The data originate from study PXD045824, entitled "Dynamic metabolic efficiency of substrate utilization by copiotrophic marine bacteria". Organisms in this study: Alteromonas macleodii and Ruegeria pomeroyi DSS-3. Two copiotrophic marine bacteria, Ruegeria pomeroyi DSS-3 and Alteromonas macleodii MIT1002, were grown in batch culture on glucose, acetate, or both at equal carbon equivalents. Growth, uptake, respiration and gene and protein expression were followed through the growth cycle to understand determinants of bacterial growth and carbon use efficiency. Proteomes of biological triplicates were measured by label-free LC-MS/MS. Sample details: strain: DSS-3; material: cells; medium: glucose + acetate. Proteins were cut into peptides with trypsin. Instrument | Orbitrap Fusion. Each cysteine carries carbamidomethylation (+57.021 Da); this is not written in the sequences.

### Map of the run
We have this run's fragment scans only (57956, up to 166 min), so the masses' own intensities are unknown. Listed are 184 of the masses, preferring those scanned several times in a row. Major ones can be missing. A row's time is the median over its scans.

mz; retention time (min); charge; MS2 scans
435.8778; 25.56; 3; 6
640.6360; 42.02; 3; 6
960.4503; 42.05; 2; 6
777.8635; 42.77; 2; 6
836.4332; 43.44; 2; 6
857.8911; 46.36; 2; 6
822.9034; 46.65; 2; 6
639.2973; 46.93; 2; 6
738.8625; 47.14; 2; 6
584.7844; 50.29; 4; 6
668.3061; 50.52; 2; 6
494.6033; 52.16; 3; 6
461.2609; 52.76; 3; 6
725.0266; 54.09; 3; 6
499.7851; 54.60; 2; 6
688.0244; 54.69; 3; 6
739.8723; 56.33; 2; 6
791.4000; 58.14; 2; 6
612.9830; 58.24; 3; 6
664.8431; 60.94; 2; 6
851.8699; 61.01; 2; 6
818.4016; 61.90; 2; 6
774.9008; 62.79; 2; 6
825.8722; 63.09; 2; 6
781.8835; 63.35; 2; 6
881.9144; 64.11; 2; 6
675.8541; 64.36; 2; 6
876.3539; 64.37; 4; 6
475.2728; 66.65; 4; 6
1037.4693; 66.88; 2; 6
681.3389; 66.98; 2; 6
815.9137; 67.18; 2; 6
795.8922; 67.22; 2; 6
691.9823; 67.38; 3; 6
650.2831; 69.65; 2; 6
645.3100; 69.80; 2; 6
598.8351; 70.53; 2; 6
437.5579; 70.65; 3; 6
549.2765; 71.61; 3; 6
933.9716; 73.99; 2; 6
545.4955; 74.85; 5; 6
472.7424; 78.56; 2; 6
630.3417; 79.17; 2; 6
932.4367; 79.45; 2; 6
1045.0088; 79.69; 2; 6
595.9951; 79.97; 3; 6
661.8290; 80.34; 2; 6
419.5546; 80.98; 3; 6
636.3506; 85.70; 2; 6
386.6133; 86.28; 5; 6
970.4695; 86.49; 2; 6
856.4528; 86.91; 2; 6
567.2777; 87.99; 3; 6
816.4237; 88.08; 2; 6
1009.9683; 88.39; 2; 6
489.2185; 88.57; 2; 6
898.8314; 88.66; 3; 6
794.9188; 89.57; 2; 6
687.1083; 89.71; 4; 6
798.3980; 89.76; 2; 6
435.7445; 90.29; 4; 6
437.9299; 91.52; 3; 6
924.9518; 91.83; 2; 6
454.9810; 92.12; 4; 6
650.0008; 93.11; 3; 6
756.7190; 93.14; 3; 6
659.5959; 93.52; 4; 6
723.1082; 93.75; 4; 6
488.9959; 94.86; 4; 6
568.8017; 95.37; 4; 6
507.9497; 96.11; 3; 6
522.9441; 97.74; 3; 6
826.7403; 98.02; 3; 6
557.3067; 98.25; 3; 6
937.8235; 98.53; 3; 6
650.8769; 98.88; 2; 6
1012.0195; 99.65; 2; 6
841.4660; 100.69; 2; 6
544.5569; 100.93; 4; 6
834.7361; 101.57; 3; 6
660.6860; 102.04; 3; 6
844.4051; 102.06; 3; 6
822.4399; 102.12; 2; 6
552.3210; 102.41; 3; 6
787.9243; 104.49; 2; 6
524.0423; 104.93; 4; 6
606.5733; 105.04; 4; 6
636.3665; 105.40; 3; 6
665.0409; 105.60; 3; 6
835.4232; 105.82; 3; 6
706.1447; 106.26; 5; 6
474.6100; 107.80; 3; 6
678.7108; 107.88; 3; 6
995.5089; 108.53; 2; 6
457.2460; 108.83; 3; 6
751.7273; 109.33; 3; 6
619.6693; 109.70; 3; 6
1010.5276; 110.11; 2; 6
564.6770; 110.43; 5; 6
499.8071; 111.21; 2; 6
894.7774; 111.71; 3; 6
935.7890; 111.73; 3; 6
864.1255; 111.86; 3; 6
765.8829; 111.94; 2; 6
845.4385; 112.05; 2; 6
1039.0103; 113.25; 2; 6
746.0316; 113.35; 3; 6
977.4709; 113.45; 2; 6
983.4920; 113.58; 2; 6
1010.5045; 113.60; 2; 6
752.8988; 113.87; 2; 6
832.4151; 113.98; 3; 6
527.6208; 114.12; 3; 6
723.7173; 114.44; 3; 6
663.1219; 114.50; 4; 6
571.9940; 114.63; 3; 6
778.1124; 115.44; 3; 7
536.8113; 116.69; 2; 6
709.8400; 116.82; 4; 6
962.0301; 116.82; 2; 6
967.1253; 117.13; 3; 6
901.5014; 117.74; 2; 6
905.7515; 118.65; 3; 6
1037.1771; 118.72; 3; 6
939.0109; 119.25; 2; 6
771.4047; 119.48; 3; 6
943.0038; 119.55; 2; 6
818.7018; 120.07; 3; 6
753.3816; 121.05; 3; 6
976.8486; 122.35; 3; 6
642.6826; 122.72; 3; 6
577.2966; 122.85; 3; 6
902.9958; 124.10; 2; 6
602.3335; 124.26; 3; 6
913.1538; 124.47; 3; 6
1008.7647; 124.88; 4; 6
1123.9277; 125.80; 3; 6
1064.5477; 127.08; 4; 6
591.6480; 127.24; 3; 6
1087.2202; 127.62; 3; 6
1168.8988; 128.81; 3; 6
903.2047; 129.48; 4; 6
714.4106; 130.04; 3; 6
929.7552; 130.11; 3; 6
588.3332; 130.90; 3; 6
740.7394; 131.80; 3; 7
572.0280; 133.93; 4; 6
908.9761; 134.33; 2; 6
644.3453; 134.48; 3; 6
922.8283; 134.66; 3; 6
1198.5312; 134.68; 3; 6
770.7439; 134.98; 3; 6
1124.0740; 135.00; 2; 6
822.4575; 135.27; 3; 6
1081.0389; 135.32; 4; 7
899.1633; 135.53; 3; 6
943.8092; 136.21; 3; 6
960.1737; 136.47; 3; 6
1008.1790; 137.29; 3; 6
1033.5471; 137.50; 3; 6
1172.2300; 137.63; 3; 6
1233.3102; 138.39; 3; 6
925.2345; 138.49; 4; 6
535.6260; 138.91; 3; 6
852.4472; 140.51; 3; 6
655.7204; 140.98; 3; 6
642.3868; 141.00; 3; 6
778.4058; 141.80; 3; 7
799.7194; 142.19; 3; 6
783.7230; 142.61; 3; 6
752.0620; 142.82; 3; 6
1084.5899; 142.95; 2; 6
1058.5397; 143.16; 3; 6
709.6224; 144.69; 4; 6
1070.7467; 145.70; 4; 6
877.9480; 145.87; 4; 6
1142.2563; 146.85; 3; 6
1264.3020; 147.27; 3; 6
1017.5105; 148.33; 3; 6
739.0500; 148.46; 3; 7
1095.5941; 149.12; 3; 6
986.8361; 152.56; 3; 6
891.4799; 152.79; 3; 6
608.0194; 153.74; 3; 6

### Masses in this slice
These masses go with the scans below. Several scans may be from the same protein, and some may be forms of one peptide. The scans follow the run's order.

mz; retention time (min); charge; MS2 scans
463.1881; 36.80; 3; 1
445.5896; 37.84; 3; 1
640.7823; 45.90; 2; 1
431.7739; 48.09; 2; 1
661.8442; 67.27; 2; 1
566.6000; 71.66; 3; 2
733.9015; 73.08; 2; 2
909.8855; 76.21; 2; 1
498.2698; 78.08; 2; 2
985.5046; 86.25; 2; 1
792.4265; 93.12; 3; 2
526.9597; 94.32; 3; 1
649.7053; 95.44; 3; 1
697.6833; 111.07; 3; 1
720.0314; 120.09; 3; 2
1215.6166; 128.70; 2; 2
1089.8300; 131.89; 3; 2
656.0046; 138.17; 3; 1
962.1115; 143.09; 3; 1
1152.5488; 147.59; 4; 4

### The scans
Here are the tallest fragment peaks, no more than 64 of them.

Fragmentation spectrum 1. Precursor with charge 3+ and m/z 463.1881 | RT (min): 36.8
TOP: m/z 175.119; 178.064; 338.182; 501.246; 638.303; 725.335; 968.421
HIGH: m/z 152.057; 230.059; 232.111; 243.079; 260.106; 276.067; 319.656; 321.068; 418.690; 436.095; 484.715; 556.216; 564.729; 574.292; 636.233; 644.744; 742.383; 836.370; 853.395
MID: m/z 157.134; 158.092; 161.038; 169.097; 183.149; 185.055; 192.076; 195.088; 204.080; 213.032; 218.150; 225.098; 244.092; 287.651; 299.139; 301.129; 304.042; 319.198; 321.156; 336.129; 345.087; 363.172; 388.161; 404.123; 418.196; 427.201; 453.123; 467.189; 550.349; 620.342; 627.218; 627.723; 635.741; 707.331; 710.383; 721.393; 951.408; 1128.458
Annotated peaks: y1-NH3 = 158.09, y1 = 175.12, internal SH = 225.10, a2 = 232.11, internal DQ = 244.09, b2 = 260.11, internal CD = 276.07, internal HY = 301.13, y4(2+) = 319.66, internal CC = 321.07, y2-NH3 = 321.16, y2 = 338.18, y5(2+) = 363.17, internal SHY = 388.16, internal CDQ = 404.12, y6-H2O(2+) = 418.20, y6-NH3(2+) = 418.69, y6(2+) = 427.20, internal CCD = 436.10, y7(2+) = 484.72, y3 = 501.25, y8-NH3(2+) = 556.22, y8(2+) = 564.73, y9-H2O(2+) = 635.74, y9-NH3(2+) = 636.23, y4 = 638.30, y9(2+) = 644.74, y5-H2O = 707.33, y5 = 725.34, y6-NH3 = 836.37, y6 = 853.40, y7 = 968.42, y8 = 1128.46
Possible sequences:
* VCCDQSHYYR, probability 99%

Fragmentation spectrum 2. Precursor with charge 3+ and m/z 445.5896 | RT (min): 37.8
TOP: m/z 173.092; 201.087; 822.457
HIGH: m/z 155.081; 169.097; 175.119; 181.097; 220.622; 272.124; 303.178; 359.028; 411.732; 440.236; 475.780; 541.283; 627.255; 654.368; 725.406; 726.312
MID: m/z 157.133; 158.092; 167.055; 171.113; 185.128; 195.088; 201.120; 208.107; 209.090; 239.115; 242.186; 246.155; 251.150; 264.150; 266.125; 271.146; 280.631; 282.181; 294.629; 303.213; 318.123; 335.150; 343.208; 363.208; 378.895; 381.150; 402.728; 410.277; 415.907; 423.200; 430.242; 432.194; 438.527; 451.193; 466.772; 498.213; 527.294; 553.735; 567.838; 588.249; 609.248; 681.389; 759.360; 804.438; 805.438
Annotated peaks: internal AL-CO = 157.13, y1-NH3 = 158.09, internal PA = 169.10, a2 = 173.09, y1 = 175.12, internal AL = 185.13, internal HG = 195.09, b2 = 201.09, y4(2+) = 220.62, internal TH = 239.12, internal LK = 242.19, y2 = 246.16, internal HGA = 266.13, y5(2+) = 271.15, b3 = 272.12, internal PAL = 282.18, y3 = 303.18, y7(2+) = 363.21, y11(3+) = 378.90, y8-H2O(2+) = 402.73, internal ALKP = 410.28, y8(2+) = 411.73, y4 = 440.24, y9-H2O(2+) = 466.77, y9(2+) = 475.78, y5 = 541.28, y11(2+) = 567.84, y6 = 654.37, b7 = 681.39, y7 = 725.41, y8-NH3 = 805.44, y8 = 822.46
Possible sequences:
* AEALKPALTHGAR, probability 99%

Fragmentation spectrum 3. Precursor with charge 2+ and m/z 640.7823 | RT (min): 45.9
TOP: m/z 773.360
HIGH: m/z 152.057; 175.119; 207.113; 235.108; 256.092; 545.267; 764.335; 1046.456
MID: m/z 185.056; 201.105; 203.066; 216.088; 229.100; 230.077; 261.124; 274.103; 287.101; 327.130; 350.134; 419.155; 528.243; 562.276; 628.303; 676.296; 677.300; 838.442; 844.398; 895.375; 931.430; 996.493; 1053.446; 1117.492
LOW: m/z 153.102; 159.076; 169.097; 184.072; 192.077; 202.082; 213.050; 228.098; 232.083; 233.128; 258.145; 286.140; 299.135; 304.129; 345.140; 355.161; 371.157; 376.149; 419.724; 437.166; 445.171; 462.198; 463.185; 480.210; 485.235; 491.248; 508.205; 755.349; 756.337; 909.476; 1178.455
Annotated peaks: internal SA = 159.08, internal AP = 169.10, y1 = 175.12, internal DS-H2O = 185.06, internal PM-CO = 201.11, internal DS = 203.07, a2 = 207.11, internal PM = 229.10, b2 = 235.11, internal ADS-H2O = 256.09, internal ADS = 274.10, internal ADSA = 345.14, b3 = 350.13, internal DSAP = 371.16, b4-H2O = 419.16, b4 = 437.17, a5 = 480.21, b5 = 508.21, y5-NH3 = 528.24, y5 = 545.27, y7-H2O = 755.35, y7-NH3 = 756.34, y7 = 773.36, y8 = 844.40, y9 = 931.43, y10 = 1046.46, y11 = 1117.49
Possible sequences:
* YADSAPMPASDR, probability 99%
Probable second peptide in the scan: NDGTMSDCLNR/2 at m/z 641.76, with b2 = 230.08, b3 = 287.10, y4 = 562.28, y5 = 677.30, y6 = 764.34, y7 = 895.38, y9 = 1053.45

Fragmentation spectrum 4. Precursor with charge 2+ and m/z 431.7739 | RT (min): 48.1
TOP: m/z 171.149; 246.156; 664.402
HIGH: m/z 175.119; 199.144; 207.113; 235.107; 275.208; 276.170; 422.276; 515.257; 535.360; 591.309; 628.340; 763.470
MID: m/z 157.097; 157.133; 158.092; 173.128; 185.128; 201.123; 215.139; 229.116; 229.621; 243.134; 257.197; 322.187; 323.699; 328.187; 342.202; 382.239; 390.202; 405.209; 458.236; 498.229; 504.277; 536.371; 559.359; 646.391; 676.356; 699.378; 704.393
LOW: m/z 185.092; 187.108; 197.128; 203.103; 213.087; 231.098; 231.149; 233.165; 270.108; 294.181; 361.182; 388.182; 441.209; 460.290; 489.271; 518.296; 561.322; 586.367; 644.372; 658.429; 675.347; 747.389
Annotated peaks: a2 = 171.15, b2 = 199.14, y2-H2O = 257.20, y2 = 275.21, y5-H2O(2+) = 323.70, b3 = 328.19, internal VEI = 342.20, y6(2+) = 382.24, internal EIF = 390.20, y3 = 422.28, internal VEIF = 489.27, internal EIFK = 518.30, y4 = 535.36, y5-H2O = 646.39, y5 = 664.40, y6 = 763.47
Possible sequences:
* VVEIFKK, probability 99%
Probable second peptide in the scan: YALGPDAR/2 at m/z 431.72, with y1 = 175.12, b2 = 235.11, y2 = 246.16, y3 = 361.18, y4 = 458.24, y5 = 515.26, y6 = 628.34, y7 = 699.38

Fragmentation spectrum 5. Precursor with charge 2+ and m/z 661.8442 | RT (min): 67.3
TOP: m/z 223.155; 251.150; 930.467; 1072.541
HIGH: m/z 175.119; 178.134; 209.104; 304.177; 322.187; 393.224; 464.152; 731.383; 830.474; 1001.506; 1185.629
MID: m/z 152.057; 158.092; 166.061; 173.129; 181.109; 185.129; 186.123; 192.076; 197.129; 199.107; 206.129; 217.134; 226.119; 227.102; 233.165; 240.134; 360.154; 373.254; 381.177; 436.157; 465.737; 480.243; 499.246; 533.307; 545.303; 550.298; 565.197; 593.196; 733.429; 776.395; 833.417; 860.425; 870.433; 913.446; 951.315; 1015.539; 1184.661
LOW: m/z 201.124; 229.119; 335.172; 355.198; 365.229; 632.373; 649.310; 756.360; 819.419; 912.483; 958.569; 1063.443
Annotated peaks: y1-NH3 = 158.09, y1 = 175.12, internal LA = 185.13, internal PE-CO = 199.11, internal EV-CO = 201.12, a2 = 223.16, internal APG = 226.12, internal PE = 227.10, internal EV = 229.12, internal AAP = 240.13, b2 = 251.15, b3-H2O = 304.18, b3 = 322.19, a4 = 365.23, internal PGPE = 381.18, b4 = 393.22, y8(2+) = 465.74, internal PGPEV = 480.24, y4 = 550.30, y6 = 776.40, y7 = 833.42, y8-NH3 = 913.45, y8 = 930.47, y9 = 1001.51, y10 = 1072.54, y11 = 1185.63
Possible sequences:
* HLAAPGPEVFER, probability 99%

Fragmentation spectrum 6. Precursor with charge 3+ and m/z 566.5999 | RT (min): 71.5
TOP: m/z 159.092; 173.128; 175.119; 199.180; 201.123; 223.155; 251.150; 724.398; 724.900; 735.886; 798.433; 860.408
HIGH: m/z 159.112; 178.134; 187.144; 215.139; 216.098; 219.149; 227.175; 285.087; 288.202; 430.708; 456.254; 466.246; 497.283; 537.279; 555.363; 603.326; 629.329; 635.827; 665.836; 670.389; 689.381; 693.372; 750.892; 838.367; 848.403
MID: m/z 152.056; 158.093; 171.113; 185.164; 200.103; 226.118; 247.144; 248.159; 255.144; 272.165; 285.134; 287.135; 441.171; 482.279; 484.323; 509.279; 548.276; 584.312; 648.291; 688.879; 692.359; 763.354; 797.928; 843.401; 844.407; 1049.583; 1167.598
Annotated peaks: imm(W) = 159.09, internal AGA = 200.10, internal SAG = 216.10, a2 = 223.16, y2 = 248.16, b2 = 251.15, internal SAGA = 287.14, y7(2+) = 430.71, b5 = 466.25, b6 = 537.28, y5 = 603.33, y6 = 763.35, y7 = 860.41
Possible sequences:
* HISAGAWDPCHFATK, probability 99%

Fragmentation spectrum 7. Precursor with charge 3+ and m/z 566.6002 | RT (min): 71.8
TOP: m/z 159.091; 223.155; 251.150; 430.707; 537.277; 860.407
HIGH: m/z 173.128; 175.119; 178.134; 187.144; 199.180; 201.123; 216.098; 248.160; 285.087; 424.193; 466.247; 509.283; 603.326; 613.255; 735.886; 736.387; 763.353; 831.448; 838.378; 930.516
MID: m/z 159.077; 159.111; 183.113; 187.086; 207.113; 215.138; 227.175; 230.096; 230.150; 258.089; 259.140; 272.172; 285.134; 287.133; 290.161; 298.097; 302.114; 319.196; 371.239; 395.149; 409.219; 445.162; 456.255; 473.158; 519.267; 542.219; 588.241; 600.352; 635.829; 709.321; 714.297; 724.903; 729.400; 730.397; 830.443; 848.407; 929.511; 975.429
Same precursor as scan 6 and at about the same time. The peaks in common include that scan's b2, b6, y2, y5, y6, y7 and y7(2+).
Annotated peaks: internal SA = 159.08, imm(W) = 159.09, internal IS-CO = 173.13, internal IS-H2O = 183.11, internal IS = 201.12, internal SAG = 216.10, a2 = 223.16, internal PC-CO = 230.10, y2-H2O = 230.15, y2 = 248.16, b2 = 251.15, internal PC = 258.09, internal HF = 285.13, internal SAGA = 287.13, internal CH = 298.10, internal WD = 302.11, y3 = 319.20, internal PCH = 395.15, b4 = 409.22, y7(2+) = 430.71, internal CHF = 445.16, a6 = 509.28, b6-H2O = 519.27, b6 = 537.28, internal PCHF = 542.22, y5 = 603.33, internal PCHFA = 613.26, internal PCHFAT = 714.30, y6 = 763.35, b8 = 838.38, y7 = 860.41, y8 = 975.43
Possible sequences:
* HISAGAWDPCHFATK, probability 99%

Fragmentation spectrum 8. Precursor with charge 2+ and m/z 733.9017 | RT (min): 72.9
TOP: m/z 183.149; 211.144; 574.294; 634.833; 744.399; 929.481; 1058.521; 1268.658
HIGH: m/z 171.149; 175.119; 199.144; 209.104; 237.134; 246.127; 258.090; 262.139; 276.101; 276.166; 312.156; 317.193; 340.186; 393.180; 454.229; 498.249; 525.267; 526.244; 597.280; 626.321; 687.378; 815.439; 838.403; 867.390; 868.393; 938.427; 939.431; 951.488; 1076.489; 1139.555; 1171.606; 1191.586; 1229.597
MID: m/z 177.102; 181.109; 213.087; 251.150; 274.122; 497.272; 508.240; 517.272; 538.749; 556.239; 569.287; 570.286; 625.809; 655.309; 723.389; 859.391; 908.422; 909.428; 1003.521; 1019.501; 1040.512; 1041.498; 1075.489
Annotated peaks: a2 = 171.15, y1 = 175.12, internal PL-CO = 183.15, b2 = 199.14, internal PL = 211.14, y3 = 317.19, internal PLE = 340.19, internal PLEN = 454.23, y5 = 517.27, internal PLENA = 525.27, y6 = 574.29, y13-NH3(2+) = 626.32, y13(2+) = 634.83, y7 = 687.38, y8 = 744.40, y9 = 815.44, y10 = 929.48, y11-H2O = 1040.51, y11-NH3 = 1041.50, y11 = 1058.52, y12 = 1171.61, y13 = 1268.66
Possible sequences:
* VVPLENAGLGAEAAR, probability 99%
Probable second peptide in the scan: GSMLHAPDVYMDK/2 at m/z 732.34, with y2 = 262.14, b3 = 276.10, y3 = 393.18, b5 = 526.24, y4 = 556.24, b6 = 597.28, y5 = 655.31, y7 = 867.39, y8 = 938.43, y9 = 1075.49

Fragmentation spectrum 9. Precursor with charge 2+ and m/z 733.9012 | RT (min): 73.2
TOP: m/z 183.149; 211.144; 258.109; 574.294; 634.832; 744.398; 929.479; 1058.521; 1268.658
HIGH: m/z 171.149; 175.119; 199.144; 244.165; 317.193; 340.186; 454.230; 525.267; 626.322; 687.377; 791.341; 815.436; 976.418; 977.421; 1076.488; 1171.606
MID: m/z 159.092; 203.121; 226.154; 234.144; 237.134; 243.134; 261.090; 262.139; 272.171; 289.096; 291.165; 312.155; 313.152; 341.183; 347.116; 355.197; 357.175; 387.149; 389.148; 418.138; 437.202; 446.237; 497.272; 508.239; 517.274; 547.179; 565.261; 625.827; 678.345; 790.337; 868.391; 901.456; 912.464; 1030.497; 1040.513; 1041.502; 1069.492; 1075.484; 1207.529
Same precursor as scan 8 and at about the same time. Shared peaks include scan 8's y7, y8, y9, y10, y11, y12, y13 and y13(2+).
Annotated peaks: a2 = 171.15, y1 = 175.12, internal PL-CO = 183.15, b2 = 199.14, internal PL = 211.14, internal LE = 243.13, y3 = 317.19, internal PLE = 340.19, internal LEN = 357.18, y4 = 446.24, internal PLEN = 454.23, y5 = 517.27, internal PLENA = 525.27, y6 = 574.29, y13-H2O(2+) = 625.83, y13-NH3(2+) = 626.32, y13(2+) = 634.83, y7 = 687.38, y8 = 744.40, y9 = 815.44, y10 = 929.48, y11-H2O = 1040.51, y11-NH3 = 1041.50, y11 = 1058.52, y12 = 1171.61, y13 = 1268.66
Possible sequences:
* VVPLENAGLGAEAAR, probability 99%
Probable second peptide in the scan: GAEMVWCQEEPK/2 at m/z 732.31, with y2 = 244.17, b3 = 258.11, b4 = 389.15, y6 = 790.34, y7 = 976.42, y8 = 1075.48

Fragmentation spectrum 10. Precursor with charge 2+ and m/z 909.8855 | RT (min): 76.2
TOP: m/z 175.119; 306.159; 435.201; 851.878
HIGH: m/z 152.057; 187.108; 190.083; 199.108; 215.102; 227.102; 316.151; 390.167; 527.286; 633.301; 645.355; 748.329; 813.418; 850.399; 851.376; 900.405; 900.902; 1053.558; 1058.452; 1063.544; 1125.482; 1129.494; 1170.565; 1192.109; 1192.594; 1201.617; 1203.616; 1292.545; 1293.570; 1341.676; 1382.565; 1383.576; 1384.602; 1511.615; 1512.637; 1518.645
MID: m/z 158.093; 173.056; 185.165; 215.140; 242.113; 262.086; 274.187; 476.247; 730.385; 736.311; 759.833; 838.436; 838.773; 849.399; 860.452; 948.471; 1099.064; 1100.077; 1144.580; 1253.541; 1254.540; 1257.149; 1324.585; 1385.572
Annotated peaks: y1-NH3 = 158.09, b2 = 173.06, y1 = 175.12, internal PEY = 390.17, y6 = 633.30, y7 = 748.33, y13(2+) = 759.83, y9 = 1058.45, y10 = 1129.49, y11 = 1292.55, y13 = 1518.65
Possible sequences:
* DGQPEYAFYDENSAGR, probability 99%

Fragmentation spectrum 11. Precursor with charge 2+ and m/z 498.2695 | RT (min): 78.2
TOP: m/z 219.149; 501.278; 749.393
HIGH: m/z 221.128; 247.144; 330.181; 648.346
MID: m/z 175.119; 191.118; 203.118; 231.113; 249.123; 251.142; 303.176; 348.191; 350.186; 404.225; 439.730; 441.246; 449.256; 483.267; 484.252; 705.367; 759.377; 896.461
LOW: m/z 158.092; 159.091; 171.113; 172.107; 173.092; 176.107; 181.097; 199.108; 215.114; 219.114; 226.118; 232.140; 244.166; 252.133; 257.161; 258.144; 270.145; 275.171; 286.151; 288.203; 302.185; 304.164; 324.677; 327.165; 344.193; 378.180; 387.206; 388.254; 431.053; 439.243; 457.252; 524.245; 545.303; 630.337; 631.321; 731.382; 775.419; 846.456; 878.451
Annotated peaks: y1-NH3 = 158.09, internal PT-CO = 171.11, internal TA = 173.09, y1 = 175.12, internal PT-H2O = 181.10, internal PT = 199.11, y2-NH3 = 215.11, a2 = 219.15, internal FT-CO = 221.13, internal FT-H2O = 231.11, y2 = 232.14, b2 = 247.14, internal FT = 249.12, y5(2+) = 251.14, internal PTA-H2O = 252.13, internal PTA = 270.15, y3-NH3 = 286.15, y3 = 303.18, y6(2+) = 324.68, internal PTAG = 327.17, b3-H2O = 330.18, b3 = 348.19, y4 = 404.23, y8-H2O(2+) = 439.73, y5-H2O = 483.27, y5-NH3 = 484.25, y5 = 501.28, y6-H2O = 630.34, y6-NH3 = 631.32, y6 = 648.35, y7-H2O = 731.38, y7 = 749.39, y8-H2O = 878.45, y8 = 896.46
Possible sequences:
* VFTFPTAGR, probability 99%

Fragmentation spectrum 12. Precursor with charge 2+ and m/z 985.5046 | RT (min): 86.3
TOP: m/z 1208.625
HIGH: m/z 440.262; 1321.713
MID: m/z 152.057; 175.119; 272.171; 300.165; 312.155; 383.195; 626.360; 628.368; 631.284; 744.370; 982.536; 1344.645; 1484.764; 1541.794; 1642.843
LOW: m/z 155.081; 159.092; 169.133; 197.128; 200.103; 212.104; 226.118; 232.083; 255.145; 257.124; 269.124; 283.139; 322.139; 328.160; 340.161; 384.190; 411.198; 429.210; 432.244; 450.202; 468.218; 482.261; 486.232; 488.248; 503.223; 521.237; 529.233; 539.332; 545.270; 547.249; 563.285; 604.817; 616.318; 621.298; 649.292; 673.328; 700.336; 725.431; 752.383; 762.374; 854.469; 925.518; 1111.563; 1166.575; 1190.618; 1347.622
Annotated peaks: internal VP-CO = 169.13, y1 = 175.12, internal VP = 197.13, b3 = 200.10, y2-NH3 = 255.15, b4 = 257.12, y2 = 272.17, a5 = 300.17, internal TGY = 322.14, b5 = 328.16, b6-H2O = 411.20, b6 = 429.21, y4 = 440.26, b7-H2O = 468.22, b7 = 486.23, y5 = 539.33, y12(2+) = 604.82, a8 = 621.30, y6 = 626.36, b8-H2O = 631.28, b8 = 649.29, y7 = 725.43, b9-H2O = 744.37, b9 = 762.37, y8 = 854.47, y9 = 925.52, y10 = 982.54, y11 = 1111.56, y12-H2O = 1190.62, y12 = 1208.63, y13 = 1321.71, b15 = 1344.65, y14 = 1484.76, y15 = 1541.79, y16 = 1642.84
Possible sequences:
* GAAGATGYLPEGAEVSVPAPR, probability 99%

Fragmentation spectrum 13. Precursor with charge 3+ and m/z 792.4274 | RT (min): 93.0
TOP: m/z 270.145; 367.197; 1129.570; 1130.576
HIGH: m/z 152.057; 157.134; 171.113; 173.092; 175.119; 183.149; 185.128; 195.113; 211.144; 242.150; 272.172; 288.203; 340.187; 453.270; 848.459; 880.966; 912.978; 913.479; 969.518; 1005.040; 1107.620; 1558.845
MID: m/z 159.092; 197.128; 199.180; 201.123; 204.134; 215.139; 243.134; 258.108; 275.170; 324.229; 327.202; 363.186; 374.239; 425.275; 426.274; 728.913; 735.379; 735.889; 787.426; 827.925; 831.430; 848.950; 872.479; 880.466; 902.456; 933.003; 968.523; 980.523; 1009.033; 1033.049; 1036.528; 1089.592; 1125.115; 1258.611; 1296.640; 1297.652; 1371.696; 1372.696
Annotated peaks: imm(W) = 159.09, b2 = 171.11, y2 = 173.09, b3 = 242.15, y3 = 270.15, internal AALA = 327.20, y4 = 367.20, b5 = 426.27, b15-NH3(2+) = 735.89, b17(2+) = 848.46, b18(2+) = 912.98, b18(2+) isotope = 913.48, b19(2+) = 969.52, b20(2+) = 1005.04, b12 = 1107.62, b16 = 1558.85
Possible sequences:
* VAALAVSRPGANPPWAHELAPPPG, probability 90%

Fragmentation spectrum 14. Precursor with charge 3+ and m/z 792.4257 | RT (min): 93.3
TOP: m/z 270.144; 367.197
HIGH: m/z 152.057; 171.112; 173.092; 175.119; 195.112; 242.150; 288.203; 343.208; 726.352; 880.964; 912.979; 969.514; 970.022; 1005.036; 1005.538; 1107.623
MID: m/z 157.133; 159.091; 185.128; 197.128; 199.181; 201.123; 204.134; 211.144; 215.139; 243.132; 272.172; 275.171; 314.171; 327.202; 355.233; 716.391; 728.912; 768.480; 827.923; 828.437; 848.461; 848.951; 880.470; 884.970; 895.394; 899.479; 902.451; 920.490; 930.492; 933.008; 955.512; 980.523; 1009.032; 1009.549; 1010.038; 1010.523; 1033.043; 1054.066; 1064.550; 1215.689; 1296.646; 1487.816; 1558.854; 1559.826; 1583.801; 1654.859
The same precursor as scan 13 and at about the same time. The peaks in common include that scan's b16, b17(2+), b18(2+), b19(2+), b20(2+), y2, y3 and y4.
Annotated peaks: internal AL-CO = 157.13, imm(W) = 159.09, b2 = 171.11, y2 = 173.09, internal AL = 185.13, internal PP = 195.11, internal EL-CO = 215.14, b3 = 242.15, internal EL = 243.13, y3 = 270.14, internal ELA = 314.17, internal AALA = 327.20, internal VSR = 343.21, b4 = 355.23, y4 = 367.20, b8 = 768.48, b17(2+) = 848.46, b18(2+) = 912.98, b19(2+) = 969.51, b19(2+) isotope = 970.02, b20(2+) = 1005.04, b20(2+) isotope = 1005.54, b12 = 1107.62, b15 = 1487.82, b16 = 1558.85
Possible sequences:
* VAALAVSRPGANPPWAHELAPPPG, probability 99%

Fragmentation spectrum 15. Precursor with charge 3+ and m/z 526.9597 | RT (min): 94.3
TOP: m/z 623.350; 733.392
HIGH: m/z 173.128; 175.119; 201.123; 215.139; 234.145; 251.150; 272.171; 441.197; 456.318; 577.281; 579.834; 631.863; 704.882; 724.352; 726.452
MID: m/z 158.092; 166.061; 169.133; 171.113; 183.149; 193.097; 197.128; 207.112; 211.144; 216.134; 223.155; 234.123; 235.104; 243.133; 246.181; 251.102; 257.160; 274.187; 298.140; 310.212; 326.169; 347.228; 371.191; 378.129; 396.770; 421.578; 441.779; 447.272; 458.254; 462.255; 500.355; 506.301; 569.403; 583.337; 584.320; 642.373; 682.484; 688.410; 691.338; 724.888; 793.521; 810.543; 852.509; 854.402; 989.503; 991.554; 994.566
Annotated peaks: y1-NH3 = 158.09, b2 = 171.11, y1 = 175.12, y2-NH3 = 257.16, y2 = 274.19, y7(2+) = 441.78, y4 = 500.36, y8(2+) = 506.30, y9(2+) = 579.83, y10(2+) = 623.35, y11(2+) = 704.88, y6 = 726.45, y12(2+) = 733.39, y8-NH3 = 994.57
Possible sequences:
* LGYSFERPELLVR, probability 99%
Probable second peptide in the scan: LHPVEDYFDDLSK/3 at m/z 526.59, with y2 = 234.15, b2 = 251.15, y3 = 347.23, b4 = 447.27, y4 = 462.26, y5 = 577.28, b6 = 691.34, y6 = 724.35, b7 = 854.40

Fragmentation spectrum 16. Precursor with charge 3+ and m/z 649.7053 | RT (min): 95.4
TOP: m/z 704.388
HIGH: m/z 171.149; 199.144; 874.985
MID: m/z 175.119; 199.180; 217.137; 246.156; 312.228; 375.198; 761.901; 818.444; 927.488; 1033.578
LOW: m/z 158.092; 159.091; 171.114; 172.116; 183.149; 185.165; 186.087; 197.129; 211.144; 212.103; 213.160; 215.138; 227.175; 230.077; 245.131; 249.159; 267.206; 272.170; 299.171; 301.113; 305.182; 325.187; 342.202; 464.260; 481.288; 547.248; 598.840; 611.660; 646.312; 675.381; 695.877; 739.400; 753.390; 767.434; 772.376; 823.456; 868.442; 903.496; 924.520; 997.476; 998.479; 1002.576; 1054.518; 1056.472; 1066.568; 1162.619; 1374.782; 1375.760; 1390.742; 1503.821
Annotated peaks: y1-NH3 = 158.09, a2 = 171.15, y1 = 175.12, internal VL-CO = 185.17, b2 = 199.14, internal LI-CO = 199.18, internal PN = 212.10, internal VL = 213.16, internal LI = 227.18, y2 = 246.16, b3 = 312.23, internal PNI = 325.19, internal LID = 342.20, y3 = 375.20, internal PNIR = 481.29, y5 = 547.25, y11(2+) = 598.84, y6 = 646.31, y13-NH3(2+) = 695.88, y13(2+) = 704.39, y14-NH3(2+) = 753.39, y14(2+) = 761.90, y15(2+) = 818.44, y16(2+) = 874.99, y17(2+) = 924.52, y9 = 927.49, y10-NH3 = 1066.57, y13-NH3 = 1390.74
Possible sequences:
* VVLIDPNIRPALVGDEAR, probability 99%
Probable second peptide in the scan: MLWEGYTISAK/2 at m/z 649.83, with b2 = 245.13, y3 = 305.18, y7 = 739.40, y8 = 868.44, y9 = 1054.52

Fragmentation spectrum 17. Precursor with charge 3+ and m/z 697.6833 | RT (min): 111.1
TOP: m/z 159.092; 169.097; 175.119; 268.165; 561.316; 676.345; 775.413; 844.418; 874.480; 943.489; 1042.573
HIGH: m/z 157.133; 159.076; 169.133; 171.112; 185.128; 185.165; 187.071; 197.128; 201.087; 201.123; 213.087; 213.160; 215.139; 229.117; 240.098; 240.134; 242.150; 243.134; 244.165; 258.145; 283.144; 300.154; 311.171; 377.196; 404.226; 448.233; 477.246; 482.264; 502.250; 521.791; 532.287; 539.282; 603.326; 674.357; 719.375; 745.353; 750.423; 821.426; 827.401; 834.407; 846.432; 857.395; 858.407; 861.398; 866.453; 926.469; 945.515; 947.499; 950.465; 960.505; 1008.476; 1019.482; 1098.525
Annotated peaks: a2 = 159.08, y1 = 175.12, b2 = 187.07, b3 = 300.15, y4 = 404.23, y5 = 532.29, y6 = 603.33, y7 = 674.36, y8 = 821.43, b9-H2O = 866.45, y9 = 950.47
Possible sequences:
* GELGETALLEQEFAAQTGAR, probability 90%

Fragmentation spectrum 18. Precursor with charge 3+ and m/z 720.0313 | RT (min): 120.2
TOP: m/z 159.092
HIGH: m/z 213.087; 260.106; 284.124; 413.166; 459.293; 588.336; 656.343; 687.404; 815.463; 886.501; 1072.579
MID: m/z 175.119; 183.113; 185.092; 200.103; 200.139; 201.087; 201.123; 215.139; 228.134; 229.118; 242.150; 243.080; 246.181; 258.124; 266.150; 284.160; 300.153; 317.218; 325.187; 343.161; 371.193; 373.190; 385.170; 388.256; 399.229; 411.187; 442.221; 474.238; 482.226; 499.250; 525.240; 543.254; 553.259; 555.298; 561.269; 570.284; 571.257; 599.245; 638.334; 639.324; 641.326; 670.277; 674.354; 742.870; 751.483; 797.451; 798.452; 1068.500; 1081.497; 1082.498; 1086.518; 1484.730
Annotated peaks: imm(W) = 159.09, internal SI-H2O = 183.11, internal PD-CO = 185.09, internal AQ = 200.10, internal QV-CO = 200.14, internal AE = 201.09, internal SI = 201.12, internal PD = 213.09, internal LT = 215.14, internal QV = 228.13, internal VE = 229.12, internal QL = 242.15, b2-NH3 = 243.08, y2 = 246.18, internal WA = 258.12, b2 = 260.11, internal PDA = 284.12, internal VEA = 300.15, y3 = 317.22, internal EAAA = 343.16, internal VEAA = 371.19, b3 = 373.19, y4 = 388.26, y8-H2O(2+) = 399.23, internal PDAE = 413.17, y5 = 459.29, b4 = 474.24, b5-H2O = 543.25, b5 = 561.27, y6 = 588.34, internal PDAEW = 599.25, b6-H2O = 656.34, b6 = 674.35, y7 = 687.40, y14(2+) = 742.87, y8-H2O = 797.45, y8 = 815.46, y9 = 886.50, b10-H2O = 1068.50, y10 = 1072.58, b10 = 1086.52, y14 = 1484.73
Possible sequences:
* MQLTSIPDAEWAQVEAAAVK, probability 99%

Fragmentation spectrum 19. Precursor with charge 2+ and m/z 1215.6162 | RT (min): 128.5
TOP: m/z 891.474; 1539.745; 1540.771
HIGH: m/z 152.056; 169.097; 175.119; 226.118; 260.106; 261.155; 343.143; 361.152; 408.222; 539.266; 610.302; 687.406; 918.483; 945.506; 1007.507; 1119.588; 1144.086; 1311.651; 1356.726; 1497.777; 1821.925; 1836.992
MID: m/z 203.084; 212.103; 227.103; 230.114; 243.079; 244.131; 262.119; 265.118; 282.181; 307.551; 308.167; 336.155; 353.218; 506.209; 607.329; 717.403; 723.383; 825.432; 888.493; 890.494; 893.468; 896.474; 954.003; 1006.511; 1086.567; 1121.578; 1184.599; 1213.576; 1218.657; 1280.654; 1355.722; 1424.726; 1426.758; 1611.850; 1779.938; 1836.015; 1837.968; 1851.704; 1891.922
Annotated peaks: internal PA = 169.10, internal AM = 203.08, internal QT-H2O = 212.10, internal AGP = 226.12, internal QT = 230.11, b2-NH3 = 243.08, y2-NH3 = 244.13, b2 = 260.11, y2 = 261.16, internal FN = 262.12, internal TY = 265.12, internal PAL = 282.18, internal TYA = 336.16, b3-H2O = 343.14, internal PALA = 353.22, b3 = 361.15, y3 = 408.22, b4-H2O = 506.21, y4 = 539.27, y5 = 610.30, y6 = 723.38, y8 = 891.47, y18(2+) = 918.48, y19-NH3(2+) = 945.51, y19(2+) = 954.00, y9 = 1006.51, y10 = 1119.59, y11 = 1218.66, b13 = 1311.65, y12 = 1355.72, b14 = 1424.73, y13 = 1426.76, y14 = 1497.78, b15 = 1539.75, y18 = 1836.02
Possible sequences:
* MQTYAGPALAAHVIDPAIAMFNK, probability 99%

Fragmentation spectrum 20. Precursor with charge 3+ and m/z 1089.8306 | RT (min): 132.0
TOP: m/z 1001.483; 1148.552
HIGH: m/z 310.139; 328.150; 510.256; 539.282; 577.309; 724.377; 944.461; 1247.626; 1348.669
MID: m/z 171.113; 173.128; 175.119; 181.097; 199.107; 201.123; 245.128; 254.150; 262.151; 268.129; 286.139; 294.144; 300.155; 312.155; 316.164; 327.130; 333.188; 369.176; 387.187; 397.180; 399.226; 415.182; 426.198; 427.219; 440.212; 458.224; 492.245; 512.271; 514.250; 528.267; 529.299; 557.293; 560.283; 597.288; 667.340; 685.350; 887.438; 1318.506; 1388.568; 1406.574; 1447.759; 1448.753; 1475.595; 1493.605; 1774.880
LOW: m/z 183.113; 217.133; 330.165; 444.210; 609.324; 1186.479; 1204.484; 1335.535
Annotated peaks: internal AV = 171.11, internal VT-CO = 173.13, y1 = 175.12, internal PT-H2O = 181.10, internal VT-H2O = 183.11, internal PT = 199.11, internal VT = 201.12, y2-NH3 = 245.13, b3-H2O = 254.15, y2 = 262.15, internal DAV = 286.14, internal IDA = 300.16, internal PTE-H2O = 310.14, internal TID-H2O = 312.16, y3-NH3 = 316.16, internal PTE = 328.15, internal TID = 330.17, y3 = 333.19, b4-H2O = 369.18, b4 = 387.19, internal IDAV = 399.23, internal SPTE = 415.18, internal PTEV = 427.22, b5-H2O = 440.21, b5 = 458.22, internal PTEVT = 528.27, a6 = 529.30, b6-H2O = 539.28, b6 = 557.29, y5-NH3 = 560.28, y5 = 577.31, b7-H2O = 667.34, b7 = 685.35, y6 = 724.38, y7 = 887.44, y8 = 944.46, y9 = 1001.48, y10 = 1148.55, b12-H2O = 1186.48, y11 = 1247.63, b13-NH3 = 1318.51, b13 = 1335.54, y12 = 1348.67, b14-H2O = 1388.57, b14 = 1406.57, b15-H2O = 1475.60, b15 = 1493.61, y16 = 1774.88
Possible sequences:
* GTIDAVQSDDDSMASPTEVTVFGGYFPFASR, probability 99%

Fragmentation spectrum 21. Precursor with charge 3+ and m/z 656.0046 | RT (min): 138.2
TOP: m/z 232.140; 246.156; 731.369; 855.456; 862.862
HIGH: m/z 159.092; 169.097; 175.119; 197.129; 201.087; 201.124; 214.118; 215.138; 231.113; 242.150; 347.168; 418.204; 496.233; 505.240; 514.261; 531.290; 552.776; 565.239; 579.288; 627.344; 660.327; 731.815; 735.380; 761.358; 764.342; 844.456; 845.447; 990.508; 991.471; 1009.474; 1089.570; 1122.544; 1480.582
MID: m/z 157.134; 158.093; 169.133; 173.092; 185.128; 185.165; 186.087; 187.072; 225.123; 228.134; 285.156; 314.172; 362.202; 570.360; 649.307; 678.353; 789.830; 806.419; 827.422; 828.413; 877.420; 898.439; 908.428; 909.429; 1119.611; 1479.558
Annotated peaks: internal LA-CO = 157.13, y1-NH3 = 158.09, internal AP = 169.10, internal PV-CO = 169.13, internal AE-CO = 173.09, y1 = 175.12, internal LA = 185.13, internal AD = 187.07, internal PV = 197.13, internal AE = 201.09, a3 = 214.12, internal TI = 215.14, y2 = 232.14, internal LAE = 314.17, y3 = 347.17, y4 = 418.20, b10-H2O(2+) = 496.23, b10(2+) = 505.24, y5-NH3 = 514.26, y5 = 531.29, b11-H2O(2+) = 552.78, b6 = 565.24, y6 = 660.33, y7 = 731.37, b8 = 761.36, y8-NH3 = 827.42, y8 = 844.46, b9 = 908.43, b10-H2O = 991.47, b10 = 1009.47, b11 = 1122.54
Possible sequences:
* SGPDHAPVFTILAELADGR, probability 99%

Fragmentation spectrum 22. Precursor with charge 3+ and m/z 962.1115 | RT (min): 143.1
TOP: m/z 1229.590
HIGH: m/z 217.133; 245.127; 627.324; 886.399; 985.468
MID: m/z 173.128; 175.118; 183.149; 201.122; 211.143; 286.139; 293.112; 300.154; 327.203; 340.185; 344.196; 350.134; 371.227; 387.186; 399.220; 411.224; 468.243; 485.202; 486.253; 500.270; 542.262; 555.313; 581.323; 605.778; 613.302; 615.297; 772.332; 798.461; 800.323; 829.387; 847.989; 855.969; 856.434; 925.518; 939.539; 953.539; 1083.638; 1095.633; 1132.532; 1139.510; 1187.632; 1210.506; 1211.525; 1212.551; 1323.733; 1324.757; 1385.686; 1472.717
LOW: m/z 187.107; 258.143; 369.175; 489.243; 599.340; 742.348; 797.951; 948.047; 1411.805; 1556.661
Annotated peaks: y1 = 175.12, internal PL-CO = 183.15, internal PL = 211.14, internal PF-CO = 217.13, internal PF = 245.13, b2 = 293.11, internal PLE = 340.19, internal VPF = 344.20, b3 = 350.13, internal PLEA = 411.22, internal PLEAM = 542.26, internal PLEAMA = 613.30, y11(2+) = 615.30, y5 = 627.32, y6 = 742.35, a7 = 772.33, b7 = 800.32, y7 = 829.39, y8 = 886.40, y9 = 985.47, y10 = 1132.53, b10 = 1139.51, y11-NH3 = 1212.55, y11 = 1229.59, y13 = 1385.69, y14 = 1472.72, b15 = 1556.66
Possible sequences:
* YEGYGMVPLEAMASGVPFVGSDTGFFR, probability 99%

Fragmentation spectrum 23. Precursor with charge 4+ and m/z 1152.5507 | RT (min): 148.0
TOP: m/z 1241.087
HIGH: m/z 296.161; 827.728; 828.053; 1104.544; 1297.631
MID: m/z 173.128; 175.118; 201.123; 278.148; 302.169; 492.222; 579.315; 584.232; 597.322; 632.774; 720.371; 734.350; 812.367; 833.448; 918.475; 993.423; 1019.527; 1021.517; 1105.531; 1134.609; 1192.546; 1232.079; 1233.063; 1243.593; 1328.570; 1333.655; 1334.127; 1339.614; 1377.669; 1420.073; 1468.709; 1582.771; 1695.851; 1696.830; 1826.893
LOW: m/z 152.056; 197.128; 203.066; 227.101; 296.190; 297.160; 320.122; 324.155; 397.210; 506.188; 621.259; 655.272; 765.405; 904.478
Annotated peaks: no assignments
Possible sequences: unknown

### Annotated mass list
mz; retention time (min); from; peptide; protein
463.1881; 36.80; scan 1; VCCDQSHYYR; Bacterial extracellular solute-binding protein, family 7 (Q5LQ89)
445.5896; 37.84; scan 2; AEALKPALTHGAR; cscK
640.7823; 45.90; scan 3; YADSAPMPASDR; Aminotransferase, DegT/DnrJ/EryC1/StrS family (Q5LPQ3)
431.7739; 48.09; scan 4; VVEIFKK; Bacterial extracellular solute-binding protein, family 7 (Q5LQ89)
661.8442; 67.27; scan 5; HLAAPGPEVFER; Aminotransferase, DegT/DnrJ/EryC1/StrS family (Q5LPQ3)
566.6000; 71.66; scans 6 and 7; HISAGAWDPCHFATK; Bacterial extracellular solute-binding protein, family 7 (Q5LQ89)
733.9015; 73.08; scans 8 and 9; VVPLENAGLGAEAAR; lpcC
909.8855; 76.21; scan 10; DGQPEYAFYDENSAGR; cscK
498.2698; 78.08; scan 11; VFTFPTAGR; Bacterial extracellular solute-binding protein, family 7 (Q5LQ89)
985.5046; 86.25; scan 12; GAAGATGYLPEGAEVSVPAPR; cscK
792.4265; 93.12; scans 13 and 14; VAALAVSRPGANPPWAHELAPPPG; cscK
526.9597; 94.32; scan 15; LGYSFERPELLVR; rnc
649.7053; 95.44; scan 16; VVLIDPNIRPALVGDEAR; cscK
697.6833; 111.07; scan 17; GELGETALLEQEFAAQTGAR; Aminotransferase, DegT/DnrJ/EryC1/StrS family (Q5LPQ3)
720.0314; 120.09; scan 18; MQLTSIPDAEWAQVEAAAVK; Bacterial extracellular solute-binding protein, family 7 (Q5LQ89)
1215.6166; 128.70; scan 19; MQTYAGPALAAHVIDPAIAMFNK; Bacterial extracellular solute-binding protein, family 7 (Q5LQ89)
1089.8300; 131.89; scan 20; GTIDAVQSDDDSMASPTEVTVFGGYFPFASR; Bacterial extracellular solute-binding protein, family 7 (Q5LQ89)
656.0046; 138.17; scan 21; SGPDHAPVFTILAELADGR; rnc
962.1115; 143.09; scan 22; YEGYGMVPLEAMASGVPFVGSDTGFFR; lpcC
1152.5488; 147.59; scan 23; unassigned; -

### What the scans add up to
- Scans 1, 4, 6, 7, 11, 18, 19 and 20: 7 peptides of Bacterial extracellular solute-binding protein, family 7 (SPO2606, Q5LQ89). These scans cover residues 34-56, 85-115, 144-158, 172-180, 262-271, 289-308 and 323-329 of its 344 residues.
- Scans 2, 10, 12, 13, 14 and 16: 5 peptides of Fructokinase (cscK, Q5LKV3). These scans cover residues 91-106, 151-168, 220-240 and 277-313 of its 313 residues.
- Scans 3, 5 and 17: 3 peptides of Aminotransferase, DegT/DnrJ/EryC1/StrS family (SPO2795, Q5LPQ3). These scans cover residues 40-59, 225-236 and 349-360 of its 396 residues.
- Scans 8, 9 and 22: 2 peptides of Lipopolysaccharide core biosynthesis mannosyltransferase (lpcC, Q5LPP7). These scans cover residues 252-278 and 289-303 of its 351 residues.
- Scans 15 and 21: 2 peptides of Ribonuclease 3 (rnc, Q5LNK5). These scans cover residues 14-26 and 182-200 of its 225 residues.